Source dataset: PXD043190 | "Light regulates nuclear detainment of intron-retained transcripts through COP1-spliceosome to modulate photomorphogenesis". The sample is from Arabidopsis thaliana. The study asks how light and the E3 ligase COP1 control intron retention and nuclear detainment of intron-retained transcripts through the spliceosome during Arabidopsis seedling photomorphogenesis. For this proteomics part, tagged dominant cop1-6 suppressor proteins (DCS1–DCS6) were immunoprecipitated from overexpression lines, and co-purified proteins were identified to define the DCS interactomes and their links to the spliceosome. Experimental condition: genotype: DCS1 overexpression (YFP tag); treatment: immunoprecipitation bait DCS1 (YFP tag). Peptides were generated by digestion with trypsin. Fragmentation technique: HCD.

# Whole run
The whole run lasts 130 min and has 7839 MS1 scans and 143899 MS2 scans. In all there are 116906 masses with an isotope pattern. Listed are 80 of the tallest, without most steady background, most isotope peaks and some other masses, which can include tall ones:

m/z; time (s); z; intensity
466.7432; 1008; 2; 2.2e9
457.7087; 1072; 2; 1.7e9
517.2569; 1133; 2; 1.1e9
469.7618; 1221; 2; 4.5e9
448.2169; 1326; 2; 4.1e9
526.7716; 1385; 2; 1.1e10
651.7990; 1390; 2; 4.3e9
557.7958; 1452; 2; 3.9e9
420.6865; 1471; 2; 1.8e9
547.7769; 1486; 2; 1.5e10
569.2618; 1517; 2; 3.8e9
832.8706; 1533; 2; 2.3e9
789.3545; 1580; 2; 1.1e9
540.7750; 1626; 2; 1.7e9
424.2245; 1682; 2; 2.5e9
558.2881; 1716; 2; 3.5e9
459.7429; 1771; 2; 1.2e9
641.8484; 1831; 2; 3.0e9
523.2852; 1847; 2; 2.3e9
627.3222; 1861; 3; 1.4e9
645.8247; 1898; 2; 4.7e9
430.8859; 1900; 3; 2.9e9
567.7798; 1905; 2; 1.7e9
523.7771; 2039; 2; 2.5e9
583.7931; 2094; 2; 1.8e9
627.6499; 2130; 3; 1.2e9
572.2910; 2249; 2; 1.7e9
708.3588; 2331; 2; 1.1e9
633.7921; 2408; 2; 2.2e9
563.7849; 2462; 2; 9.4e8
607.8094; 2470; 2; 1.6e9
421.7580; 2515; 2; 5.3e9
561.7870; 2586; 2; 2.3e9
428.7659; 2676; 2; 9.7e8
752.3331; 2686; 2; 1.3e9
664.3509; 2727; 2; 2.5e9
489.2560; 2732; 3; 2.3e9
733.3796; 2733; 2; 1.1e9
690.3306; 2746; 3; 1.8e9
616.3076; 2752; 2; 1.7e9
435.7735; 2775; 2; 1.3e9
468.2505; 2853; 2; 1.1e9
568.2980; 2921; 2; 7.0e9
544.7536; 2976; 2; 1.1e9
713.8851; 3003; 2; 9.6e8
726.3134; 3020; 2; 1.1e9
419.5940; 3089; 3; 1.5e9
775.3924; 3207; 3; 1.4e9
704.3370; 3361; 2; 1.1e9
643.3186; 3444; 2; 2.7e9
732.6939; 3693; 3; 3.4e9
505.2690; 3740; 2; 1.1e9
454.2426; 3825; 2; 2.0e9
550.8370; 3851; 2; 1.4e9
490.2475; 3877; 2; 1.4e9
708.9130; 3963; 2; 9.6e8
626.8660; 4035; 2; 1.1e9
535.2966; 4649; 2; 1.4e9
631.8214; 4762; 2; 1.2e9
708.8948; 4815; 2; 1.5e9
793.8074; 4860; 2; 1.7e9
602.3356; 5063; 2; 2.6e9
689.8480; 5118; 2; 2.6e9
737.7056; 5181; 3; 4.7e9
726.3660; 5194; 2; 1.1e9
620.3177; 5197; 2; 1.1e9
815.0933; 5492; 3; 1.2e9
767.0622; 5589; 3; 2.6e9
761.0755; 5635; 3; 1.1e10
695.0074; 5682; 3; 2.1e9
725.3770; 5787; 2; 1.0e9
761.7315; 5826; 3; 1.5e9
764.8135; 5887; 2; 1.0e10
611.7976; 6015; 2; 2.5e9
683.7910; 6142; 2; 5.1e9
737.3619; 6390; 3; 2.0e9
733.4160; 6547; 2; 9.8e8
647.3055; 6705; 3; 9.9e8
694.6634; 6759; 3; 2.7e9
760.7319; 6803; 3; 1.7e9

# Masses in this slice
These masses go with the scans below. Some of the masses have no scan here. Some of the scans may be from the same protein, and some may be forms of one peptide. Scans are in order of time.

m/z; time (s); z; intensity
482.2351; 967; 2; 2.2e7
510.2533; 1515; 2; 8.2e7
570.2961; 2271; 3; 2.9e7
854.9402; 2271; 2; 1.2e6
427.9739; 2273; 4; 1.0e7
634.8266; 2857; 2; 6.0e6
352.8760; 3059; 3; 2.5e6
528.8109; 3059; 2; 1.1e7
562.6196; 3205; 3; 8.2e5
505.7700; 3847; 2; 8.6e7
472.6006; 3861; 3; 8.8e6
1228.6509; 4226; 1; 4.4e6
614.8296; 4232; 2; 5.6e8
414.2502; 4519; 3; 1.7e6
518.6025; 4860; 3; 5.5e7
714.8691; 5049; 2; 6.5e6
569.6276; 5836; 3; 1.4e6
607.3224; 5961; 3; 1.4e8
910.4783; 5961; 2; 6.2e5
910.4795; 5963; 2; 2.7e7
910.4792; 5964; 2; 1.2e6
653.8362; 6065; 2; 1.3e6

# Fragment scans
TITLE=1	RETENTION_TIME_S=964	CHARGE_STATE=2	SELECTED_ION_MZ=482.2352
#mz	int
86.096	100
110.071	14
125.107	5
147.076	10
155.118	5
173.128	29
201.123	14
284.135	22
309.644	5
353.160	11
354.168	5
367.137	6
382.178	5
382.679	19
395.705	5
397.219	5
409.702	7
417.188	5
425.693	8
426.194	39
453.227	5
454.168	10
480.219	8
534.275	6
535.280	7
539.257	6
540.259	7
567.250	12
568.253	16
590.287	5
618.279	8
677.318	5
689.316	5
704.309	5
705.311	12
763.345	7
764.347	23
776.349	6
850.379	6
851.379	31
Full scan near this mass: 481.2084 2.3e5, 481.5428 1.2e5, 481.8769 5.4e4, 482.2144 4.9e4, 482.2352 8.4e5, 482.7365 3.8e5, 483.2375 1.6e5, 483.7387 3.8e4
Proposed sequence: LSGGDHIHAG (0.99)
Peak labels:
86.096 imm L/I
173.128 a(2)
284.135 y(3)
110.071 imm H
201.123 b(2)
567.250 b(6)
147.076 y(2)
425.693 y(9)^2
763.345 y(8)
539.257 a(6)
367.137 internal GGDH
534.275 y(5)
850.379 y(9)
382.178 y(8)^2
397.219 y(4)

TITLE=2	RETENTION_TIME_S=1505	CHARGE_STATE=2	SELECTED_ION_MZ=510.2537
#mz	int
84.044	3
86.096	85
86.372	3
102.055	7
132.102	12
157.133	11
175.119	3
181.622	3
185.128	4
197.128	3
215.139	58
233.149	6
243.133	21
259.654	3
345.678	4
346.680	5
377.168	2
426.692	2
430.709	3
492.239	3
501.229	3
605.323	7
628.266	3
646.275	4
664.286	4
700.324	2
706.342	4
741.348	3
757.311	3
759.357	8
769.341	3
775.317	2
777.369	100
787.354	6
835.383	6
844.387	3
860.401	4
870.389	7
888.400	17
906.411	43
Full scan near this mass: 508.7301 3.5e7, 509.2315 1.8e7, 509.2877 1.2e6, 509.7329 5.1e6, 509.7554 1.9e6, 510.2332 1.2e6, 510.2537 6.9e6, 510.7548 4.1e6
Proposed sequence: LEGDRESTL (0.99)
Peak labels:
777.369 y(7)
86.096 imm L/I
215.139 a(2)
906.411 y(8)
243.133 b(2)
888.400 b(8)
132.102 y(1)
759.357 y(7)-H2O
102.055 imm E
870.389 b(8)-H2O
605.323 y(5)
233.149 y(2)
787.354 b(7)
84.044 imm E-H2O
769.341 b(7)-H2O
700.324 b(6)

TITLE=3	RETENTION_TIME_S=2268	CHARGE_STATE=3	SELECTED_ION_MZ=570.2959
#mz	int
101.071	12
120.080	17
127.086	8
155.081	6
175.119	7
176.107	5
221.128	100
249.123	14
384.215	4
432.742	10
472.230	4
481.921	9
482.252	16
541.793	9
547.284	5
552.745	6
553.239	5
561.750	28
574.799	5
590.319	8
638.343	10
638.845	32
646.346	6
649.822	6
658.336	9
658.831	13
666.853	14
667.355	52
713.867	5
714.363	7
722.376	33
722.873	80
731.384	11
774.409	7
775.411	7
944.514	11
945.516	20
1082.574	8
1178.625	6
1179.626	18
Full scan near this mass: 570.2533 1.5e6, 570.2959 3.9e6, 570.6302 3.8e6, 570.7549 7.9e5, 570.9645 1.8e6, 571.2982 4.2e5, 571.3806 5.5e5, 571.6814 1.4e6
Proposed sequence: TFQGPPHGIQVERDK (0.99)
Peak labels:
221.128 a(2)
722.376 y(13)-NH3^2
120.080 imm F
249.123 b(2)
666.853 y(12)^2
101.071 imm Q
944.514 y(8)
638.343 y(11)^2
658.336 y(12)-NH3^2
774.409 y(6)
1178.625 y(10)
646.346 y(5)
547.284 y(4)

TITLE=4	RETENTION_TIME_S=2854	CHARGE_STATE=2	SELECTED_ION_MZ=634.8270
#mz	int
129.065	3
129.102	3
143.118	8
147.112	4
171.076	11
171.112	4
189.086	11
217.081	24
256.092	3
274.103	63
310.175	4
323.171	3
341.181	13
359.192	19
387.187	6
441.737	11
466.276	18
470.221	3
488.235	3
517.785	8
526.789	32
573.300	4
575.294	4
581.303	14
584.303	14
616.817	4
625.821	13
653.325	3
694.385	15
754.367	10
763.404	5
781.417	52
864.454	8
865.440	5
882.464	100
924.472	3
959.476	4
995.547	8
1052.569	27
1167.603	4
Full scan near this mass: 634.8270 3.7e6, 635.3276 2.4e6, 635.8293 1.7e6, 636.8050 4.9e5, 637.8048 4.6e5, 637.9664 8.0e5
Proposed sequence: TDGLTSLDRYK (0.99)
Peak labels:
882.464 y(7)
274.103 b(3)
781.417 y(6)
526.789 y(9)^2
1052.569 y(9)
217.081 b(2)
359.192 a(4)
466.276 y(3)
694.385 y(5)
581.303 y(4)
584.303 y(10)^2
625.821 parent-H2O^2
441.737 y(7)^2
189.086 a(2)
864.454 y(7)-H2O
143.118 internal GL-CO
995.547 y(8)
517.785 y(9)-H2O^2
387.187 b(4)
865.440 y(7)-NH3
763.404 y(6)-H2O
147.112 y(1)
959.476 b(9)
1167.603 y(10)
575.294 y(10)-H2O^2
171.112 internal GL
310.175 y(2)
470.221 b(5)-H2O
256.092 b(3)-H2O
129.102 y(1)-H2O
488.235 b(5)

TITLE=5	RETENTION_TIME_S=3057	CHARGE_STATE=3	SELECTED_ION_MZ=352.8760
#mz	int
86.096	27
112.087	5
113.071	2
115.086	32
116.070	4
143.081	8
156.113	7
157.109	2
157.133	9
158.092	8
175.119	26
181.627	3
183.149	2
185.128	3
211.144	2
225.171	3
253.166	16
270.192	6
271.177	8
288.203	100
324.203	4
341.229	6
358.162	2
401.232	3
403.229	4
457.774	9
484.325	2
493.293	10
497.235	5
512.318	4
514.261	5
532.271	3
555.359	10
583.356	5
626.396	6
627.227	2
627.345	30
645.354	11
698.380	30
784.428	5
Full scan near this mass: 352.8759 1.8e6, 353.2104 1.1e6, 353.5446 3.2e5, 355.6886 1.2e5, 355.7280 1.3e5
Proposed sequence: AALRLEDLR (0.99)
Peak labels:
288.203 y(2)
115.086 a(2)
627.345 y(5)-H2O
86.096 imm L/I
175.119 y(1)
645.354 y(5)
493.293 y(8)^2
457.774 y(7)^2
157.133 internal AL-CO
271.177 y(2)-NH3
158.092 y(1)-NH3
143.081 b(2)
270.192 y(2)-H2O
341.229 internal ALR
112.087 imm R-NH3
784.428 y(6)-NH3
514.261 y(4)-H2O
512.318 internal LRLE
403.229 y(3)
532.271 y(4)
185.128 internal AL
401.232 y(6)^2
358.162 internal LED
157.109 y(1)-H2O

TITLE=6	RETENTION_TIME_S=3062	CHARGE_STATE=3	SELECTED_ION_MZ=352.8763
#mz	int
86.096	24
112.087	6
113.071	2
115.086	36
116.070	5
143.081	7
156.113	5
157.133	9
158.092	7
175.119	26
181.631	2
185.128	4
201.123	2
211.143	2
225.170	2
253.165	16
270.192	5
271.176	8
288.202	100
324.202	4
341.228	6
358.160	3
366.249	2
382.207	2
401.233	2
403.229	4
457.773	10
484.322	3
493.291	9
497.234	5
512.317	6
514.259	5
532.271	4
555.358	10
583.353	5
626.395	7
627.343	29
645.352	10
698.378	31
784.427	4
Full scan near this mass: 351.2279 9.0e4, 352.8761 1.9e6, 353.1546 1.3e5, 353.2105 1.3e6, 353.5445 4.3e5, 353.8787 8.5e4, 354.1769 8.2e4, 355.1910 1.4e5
Same precursor as scan 5 and at about the same time. The peaks in common include scan 5's y(1), y(2), y(3), y(4), y(5), y(6)^2, y(7)^2 and y(8)^2.
Proposed sequence: AALRLEDLR (0.99)
Peak labels:
288.202 y(2)
115.086 a(2)
627.343 y(5)-H2O
175.119 y(1)
86.096 imm L/I
457.773 y(7)^2
645.352 y(5)
157.133 internal AL-CO
493.291 y(8)^2
271.176 y(2)-NH3
143.081 b(2)
158.092 y(1)-NH3
341.228 internal ALR
112.087 imm R-NH3
512.317 internal LRLE
270.192 y(2)-H2O
514.259 y(4)-H2O
784.427 y(6)-NH3
532.271 y(4)
185.128 internal AL
403.229 y(3)
358.160 internal LED
401.233 y(6)^2

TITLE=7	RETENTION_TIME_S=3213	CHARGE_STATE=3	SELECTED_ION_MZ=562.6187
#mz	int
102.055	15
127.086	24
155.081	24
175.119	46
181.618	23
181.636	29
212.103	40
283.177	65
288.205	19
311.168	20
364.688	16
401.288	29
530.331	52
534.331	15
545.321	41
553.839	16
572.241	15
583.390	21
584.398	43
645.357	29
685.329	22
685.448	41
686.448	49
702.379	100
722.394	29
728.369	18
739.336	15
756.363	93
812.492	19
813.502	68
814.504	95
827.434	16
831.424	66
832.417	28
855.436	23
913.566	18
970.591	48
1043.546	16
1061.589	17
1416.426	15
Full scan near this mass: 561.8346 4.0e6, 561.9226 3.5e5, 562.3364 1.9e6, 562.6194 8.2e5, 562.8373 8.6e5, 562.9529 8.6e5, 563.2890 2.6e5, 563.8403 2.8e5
Proposed sequence: NEGRDLAVEGN(deam)EIIR (0.99)
Peak labels:
702.379 y(6)
756.363 b(7)
831.424 y(7)
530.331 y(4)
175.119 y(1)
645.357 y(5)
401.288 y(3)
855.436 b(8)
685.329 b(6)
288.205 y(2)
728.369 a(7)
827.434 a(8)
572.241 b(5)
102.055 imm E
739.336 b(7)-NH3

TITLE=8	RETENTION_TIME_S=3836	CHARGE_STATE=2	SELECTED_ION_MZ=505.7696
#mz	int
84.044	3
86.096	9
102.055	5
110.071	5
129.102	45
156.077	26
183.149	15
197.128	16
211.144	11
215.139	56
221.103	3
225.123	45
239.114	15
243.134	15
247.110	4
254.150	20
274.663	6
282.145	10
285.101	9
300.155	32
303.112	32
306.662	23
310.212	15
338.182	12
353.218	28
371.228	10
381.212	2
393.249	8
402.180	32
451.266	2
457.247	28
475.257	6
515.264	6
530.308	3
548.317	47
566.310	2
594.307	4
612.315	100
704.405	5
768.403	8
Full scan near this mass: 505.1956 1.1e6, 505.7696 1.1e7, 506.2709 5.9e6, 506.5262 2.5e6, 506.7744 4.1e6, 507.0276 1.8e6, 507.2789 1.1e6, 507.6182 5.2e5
Proposed sequence: ELGVPIVM(ox)H (0.99)
Peak labels:
612.315 y(5)
215.139 a(2)
548.317 y(5)-CH4SO
225.123 b(2)-H2O
300.155 b(3)
402.180 y(3)
303.112 y(2)
457.247 internal PIVM(ox)
156.077 y(1)
306.662 y(5)^2
254.150 internal GVP
197.128 internal VP
243.134 b(2)
239.114 y(2)-CH4SO
183.149 internal PI-CO
310.212 internal VPI
338.182 y(3)-CH4SO
211.144 internal PI
282.145 b(3)-H2O
285.101 y(2)-H2O
86.096 imm L/I
768.403 y(7)
515.264 y(4)
274.663 y(5)-CH4SO^2
704.405 y(7)-CH4SO
102.055 a(1)
110.071 imm H
247.110 internal VM(ox)
84.044 imm E-H2O
451.266 y(4)-CH4SO
381.212 b(4)-H2O

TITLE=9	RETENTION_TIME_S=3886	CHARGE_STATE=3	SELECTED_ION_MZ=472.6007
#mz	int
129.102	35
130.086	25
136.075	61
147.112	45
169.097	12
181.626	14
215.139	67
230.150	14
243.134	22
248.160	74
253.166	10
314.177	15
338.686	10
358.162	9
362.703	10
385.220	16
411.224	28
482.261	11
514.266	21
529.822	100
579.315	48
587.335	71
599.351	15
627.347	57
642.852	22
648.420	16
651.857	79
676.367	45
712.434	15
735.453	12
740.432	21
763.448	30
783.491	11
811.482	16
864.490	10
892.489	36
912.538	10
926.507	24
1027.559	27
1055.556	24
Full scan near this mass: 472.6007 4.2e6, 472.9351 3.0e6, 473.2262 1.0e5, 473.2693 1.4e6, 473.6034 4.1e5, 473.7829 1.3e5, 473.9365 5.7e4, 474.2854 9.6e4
Proposed sequence: LEDLRIPPAYTK (0.99)
Peak labels:
529.822 y(9)^2
651.857 y(11)^2
248.160 y(2)
587.335 y(10)^2
215.139 a(2)
136.075 imm Y
627.347 b(5)
579.315 y(5)
147.112 y(1)
676.367 y(6)
129.102 y(1)-H2O
411.224 y(3)
130.086 y(1)-NH3
642.852 y(11)-H2O^2
243.134 b(2)
740.432 b(6)
514.266 internal EDLR
385.220 internal DLR
314.177 b(5)^2
712.434 a(6)
599.351 a(5)
230.150 y(2)-H2O
169.097 internal PA
482.261 y(4)
338.686 y(6)^2
358.162 b(3)

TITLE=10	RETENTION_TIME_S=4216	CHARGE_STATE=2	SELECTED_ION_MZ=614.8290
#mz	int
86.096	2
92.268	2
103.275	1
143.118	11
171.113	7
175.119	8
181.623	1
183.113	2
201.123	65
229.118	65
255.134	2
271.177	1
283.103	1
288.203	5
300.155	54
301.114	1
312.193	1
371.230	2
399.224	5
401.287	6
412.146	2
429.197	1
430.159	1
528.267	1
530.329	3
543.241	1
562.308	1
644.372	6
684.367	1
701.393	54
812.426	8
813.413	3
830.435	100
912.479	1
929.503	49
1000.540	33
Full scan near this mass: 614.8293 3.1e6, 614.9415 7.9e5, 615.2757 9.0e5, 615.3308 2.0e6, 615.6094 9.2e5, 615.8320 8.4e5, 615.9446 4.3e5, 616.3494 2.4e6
Against scan 7, the neutral mass is about 457.19 Da lighter. The peaks in common include scan 7's y(1), y(2), y(3) and y(4).
Proposed sequence: DLAVEGNEIIR (0.99)
Peak labels:
830.435 y(7)
229.118 b(2)
201.123 a(2)
300.155 b(3)
701.393 y(6)
929.503 y(8)
1000.540 y(9)
143.118 internal AV-CO
175.119 y(1)
812.426 y(7)-H2O
171.113 internal AV
644.372 y(5)
401.287 y(3)
288.203 y(2)
399.224 b(4)
530.329 y(4)
813.413 y(7)-NH3
371.230 a(4)
86.096 imm L/I
301.114 internal EGN
271.177 y(2)-NH3
430.159 internal EGNE
684.367 y(6)-NH3
283.103 internal EGN-H2O
528.267 b(5)
912.479 y(8)-NH3

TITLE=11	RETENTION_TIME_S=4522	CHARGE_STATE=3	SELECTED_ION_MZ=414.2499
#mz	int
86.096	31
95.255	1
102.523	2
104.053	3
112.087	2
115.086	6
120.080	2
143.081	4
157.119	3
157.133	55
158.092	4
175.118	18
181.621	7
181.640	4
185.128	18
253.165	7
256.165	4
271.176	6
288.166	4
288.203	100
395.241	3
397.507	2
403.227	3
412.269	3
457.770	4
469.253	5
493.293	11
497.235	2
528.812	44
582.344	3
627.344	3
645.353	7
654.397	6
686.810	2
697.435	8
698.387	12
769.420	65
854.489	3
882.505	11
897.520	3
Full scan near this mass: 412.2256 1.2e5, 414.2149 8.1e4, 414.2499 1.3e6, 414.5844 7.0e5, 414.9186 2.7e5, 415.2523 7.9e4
Compared with scan 6, this peptide measures about 184.12 Da heavier. The peaks in common include scan 6's y(1), y(2), y(3), y(5), y(7)^2 and y(8)^2.
Proposed sequence: ALAALRLEDLR (0.99)
Peak labels:
288.203 y(2)
157.133 a(2)
528.812 y(9)^2
86.096 imm L/I
185.128 b(2)
175.118 y(1)
493.293 y(8)^2
645.353 y(5)
115.086 internal AA-CO
271.176 y(2)-NH3
143.081 internal AA
158.092 y(1)-NH3
457.770 y(7)^2
256.165 b(3)
897.520 y(7)-NH3
412.269 internal AALR
403.227 y(3)
627.344 y(5)-H2O
112.087 imm R-NH3

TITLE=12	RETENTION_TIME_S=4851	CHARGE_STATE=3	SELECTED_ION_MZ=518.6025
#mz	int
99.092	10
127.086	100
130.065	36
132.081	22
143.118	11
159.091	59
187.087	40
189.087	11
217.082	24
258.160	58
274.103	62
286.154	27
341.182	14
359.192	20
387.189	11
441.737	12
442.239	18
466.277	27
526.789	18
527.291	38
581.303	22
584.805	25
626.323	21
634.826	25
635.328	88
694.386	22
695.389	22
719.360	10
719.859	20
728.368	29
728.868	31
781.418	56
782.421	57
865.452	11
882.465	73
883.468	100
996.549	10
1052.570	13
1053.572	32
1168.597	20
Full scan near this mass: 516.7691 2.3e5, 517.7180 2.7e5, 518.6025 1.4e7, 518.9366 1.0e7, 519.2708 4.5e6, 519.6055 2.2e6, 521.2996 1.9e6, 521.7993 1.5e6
Against scan 4, the neutral mass is about 285.15 Da heavier. The peaks in common include scan 4's y(3), y(4), y(5), y(6), y(7), y(7)^2, y(9) and y(9)^2.
Proposed sequence: VWTDGLTSLDRYK (0.99)
Peak labels:
882.465 y(7)
274.103 internal TDG
159.091 imm W
258.160 a(2)
782.421 y(6) isotope
781.418 y(6)
286.154 b(2)
466.277 y(3)
634.826 y(11)^2
581.303 y(4)
694.386 y(5)
359.192 internal GLTS
526.789 y(9)^2
1052.570 y(9)
441.737 y(7)^2
387.189 internal TDGL

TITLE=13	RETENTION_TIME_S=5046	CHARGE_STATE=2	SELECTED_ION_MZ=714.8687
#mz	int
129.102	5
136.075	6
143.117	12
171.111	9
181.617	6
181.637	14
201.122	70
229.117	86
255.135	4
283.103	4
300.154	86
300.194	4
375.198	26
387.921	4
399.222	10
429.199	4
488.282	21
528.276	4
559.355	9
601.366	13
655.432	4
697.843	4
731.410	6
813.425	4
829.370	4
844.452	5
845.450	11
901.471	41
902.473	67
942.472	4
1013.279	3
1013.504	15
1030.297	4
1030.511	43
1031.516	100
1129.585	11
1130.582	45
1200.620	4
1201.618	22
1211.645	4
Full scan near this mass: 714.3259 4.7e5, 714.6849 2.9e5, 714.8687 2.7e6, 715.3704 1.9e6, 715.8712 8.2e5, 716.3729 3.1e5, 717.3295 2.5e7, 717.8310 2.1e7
Relative to scan 10, the neutral mass is about 200.08 Da heavier. Shared peaks include scan 10's b(2), b(3) and b(4). Moved by the same mass: scan 10's y(1) to 375.198 (y(3) here), y(2) to 488.282 (y(4) here), y(3) to 601.366 (y(5) here), y(5) to 844.452 (y(7) here), y(6) to 901.471 (y(8) here).
Proposed sequence: DLAVEGNEIIREA (0.99)
Peak labels:
229.117 b(2)
300.154 b(3)
201.122 a(2)
1030.511 y(9)
901.471 y(8)
375.198 y(3)
488.282 y(4)
601.366 y(5)
143.117 internal AV-CO
1129.585 y(10)
399.222 b(4)
171.111 internal AV
844.452 y(7)
1200.620 y(11)

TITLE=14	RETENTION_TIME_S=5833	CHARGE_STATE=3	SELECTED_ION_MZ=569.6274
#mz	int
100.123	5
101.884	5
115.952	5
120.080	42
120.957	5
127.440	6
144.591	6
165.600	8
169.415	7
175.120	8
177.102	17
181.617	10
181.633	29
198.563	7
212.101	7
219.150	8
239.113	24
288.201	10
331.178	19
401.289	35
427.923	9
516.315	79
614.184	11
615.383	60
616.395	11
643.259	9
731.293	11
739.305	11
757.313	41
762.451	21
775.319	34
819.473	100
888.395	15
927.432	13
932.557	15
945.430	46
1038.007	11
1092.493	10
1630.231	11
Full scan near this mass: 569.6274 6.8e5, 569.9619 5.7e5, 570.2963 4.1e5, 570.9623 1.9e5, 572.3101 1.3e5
Proposed sequence: EGDRESTLGFVDLLR (0.99)
Peak labels:
819.473 y(7)
516.315 y(4)
615.383 y(5)
945.430 b(9)
120.080 imm F
757.313 b(7)-H2O
401.289 y(3)
775.319 b(7)
762.451 y(6)
888.395 b(8)
932.557 y(8)
927.432 b(9)-H2O
288.201 y(2)
1092.493 b(10)
175.120 y(1)

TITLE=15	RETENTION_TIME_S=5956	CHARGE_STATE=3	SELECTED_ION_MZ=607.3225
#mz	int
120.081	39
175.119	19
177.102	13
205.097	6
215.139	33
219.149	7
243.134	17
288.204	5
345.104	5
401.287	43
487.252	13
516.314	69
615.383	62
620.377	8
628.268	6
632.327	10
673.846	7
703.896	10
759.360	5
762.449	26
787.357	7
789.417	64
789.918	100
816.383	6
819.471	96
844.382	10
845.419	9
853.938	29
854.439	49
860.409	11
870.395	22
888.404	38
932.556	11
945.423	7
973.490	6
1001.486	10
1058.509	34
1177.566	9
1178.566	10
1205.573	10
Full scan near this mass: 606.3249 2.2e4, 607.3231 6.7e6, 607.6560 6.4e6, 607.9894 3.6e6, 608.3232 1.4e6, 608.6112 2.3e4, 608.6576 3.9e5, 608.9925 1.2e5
Relative to scan 14, the neutral mass is about 113.09 Da heavier. Shared peaks include that scan's y(1), y(2), y(3), y(4), y(5), y(6), y(7) and y(8). Shifted by that mass: scan 14's b(7) to 888.404 (b(8) here), b(8) to 1001.486 (b(9) here), b(9) to 1058.509 (b(10) here), b(10) to 1205.573 (b(11) here).
Proposed sequence: LEGDRESTLGFVDLLR (0.99)
Peak labels:
789.918 y(14)^2 isotope
819.471 y(7)
516.314 y(4)
789.417 y(14)^2
615.383 y(5)
854.439 y(15)^2 isotope
401.287 y(3)
120.081 imm F
888.404 b(8)
1058.509 b(10)
215.139 a(2)
853.938 y(15)^2
762.449 y(6)
870.395 b(8)-H2O
175.119 y(1)
243.134 b(2)
177.102 internal GF-CO
860.409 a(8)
932.556 y(8)
1001.486 b(9)
1205.573 b(11)
845.419 y(15)-NH3^2
787.357 b(7)
973.490 a(9)
205.097 internal GF
759.360 a(7)
288.204 y(2)

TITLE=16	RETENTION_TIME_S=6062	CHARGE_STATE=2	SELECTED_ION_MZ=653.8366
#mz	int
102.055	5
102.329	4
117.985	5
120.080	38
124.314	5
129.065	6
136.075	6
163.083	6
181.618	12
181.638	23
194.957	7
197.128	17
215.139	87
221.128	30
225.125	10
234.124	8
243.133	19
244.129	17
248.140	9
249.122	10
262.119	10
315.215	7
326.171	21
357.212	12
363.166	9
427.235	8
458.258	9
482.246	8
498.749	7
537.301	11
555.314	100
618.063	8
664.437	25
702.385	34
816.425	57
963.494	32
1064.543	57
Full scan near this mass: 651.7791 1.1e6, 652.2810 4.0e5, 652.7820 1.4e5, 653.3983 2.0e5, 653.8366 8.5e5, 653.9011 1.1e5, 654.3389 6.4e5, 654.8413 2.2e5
Proposed sequence: EITFNFPTID(-h2o)K (0.85); else other (0.15)
Peak labels:
555.314 y(5)
215.139 a(2)
1064.543 y(9)
816.425 y(7)
120.080 imm F
702.385 y(6)
963.494 y(8)
221.128 internal TF-CO
326.171 b(3)-H2O
243.133 b(2)
244.129 y(2)
357.212 y(3)
537.301 y(5)-H2O
225.125 b(2)-H2O
249.122 internal TF
262.119 internal FN
363.166 internal TFN
458.258 y(4)
482.246 y(8)^2
234.124 internal FN-CO
102.055 a(1)

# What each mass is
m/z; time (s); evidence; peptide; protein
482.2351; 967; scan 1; LSGGDHIHAG; rbcL
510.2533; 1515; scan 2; LEGDRESTL; rbcL
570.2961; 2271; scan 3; TFQGPPHGIQVERDK; rbcL
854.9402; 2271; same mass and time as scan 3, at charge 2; TFQGPPHGIQVERDK; rbcL
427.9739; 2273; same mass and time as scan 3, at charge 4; TFQGPPHGIQVERDK; rbcL
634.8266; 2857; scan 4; TDGLTSLDRYK; rbcL
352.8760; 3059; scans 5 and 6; AALRLEDLR; rbcL
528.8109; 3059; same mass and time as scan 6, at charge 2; AALRLEDLR; rbcL
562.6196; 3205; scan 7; NEGRDLAVEGN(deam)EIIR; rbcL
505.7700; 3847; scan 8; ELGVPIVM(ox)H; rbcL (or a close relative)
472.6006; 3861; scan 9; LEDLRIPPAYTK; rbcL
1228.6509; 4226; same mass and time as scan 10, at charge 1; DLAVEGNEIIR; rbcL
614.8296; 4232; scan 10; DLAVEGNEIIR; rbcL
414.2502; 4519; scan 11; ALAALRLEDLR; rbcL
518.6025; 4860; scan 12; VWTDGLTSLDRYK; rbcL
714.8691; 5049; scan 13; DLAVEGNEIIREA; rbcL
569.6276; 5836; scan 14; EGDRESTLGFVDLLR; rbcL
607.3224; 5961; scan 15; LEGDRESTLGFVDLLR; rbcL
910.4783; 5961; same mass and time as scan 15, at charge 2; LEGDRESTLGFVDLLR; rbcL
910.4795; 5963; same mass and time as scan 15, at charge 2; LEGDRESTLGFVDLLR; rbcL
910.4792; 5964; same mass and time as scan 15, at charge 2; LEGDRESTLGFVDLLR; rbcL
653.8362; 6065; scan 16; EITFNFPTID(-h2o)K; rbcL

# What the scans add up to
- Scans 1, 2, 3, 4, 5, 6, 7, 8, 9, 10, 11, 12, 13, 14, 15 and 16: 15 peptides of Ribulose bisphosphate carboxylase large chain (rbcL, O03042). These scans cover residues 69-81, 129-161, 259-267, 320-329, 335-350, 432-448 and 464-474 of its 479 residues. 1 of the peptides could also come from a close relative.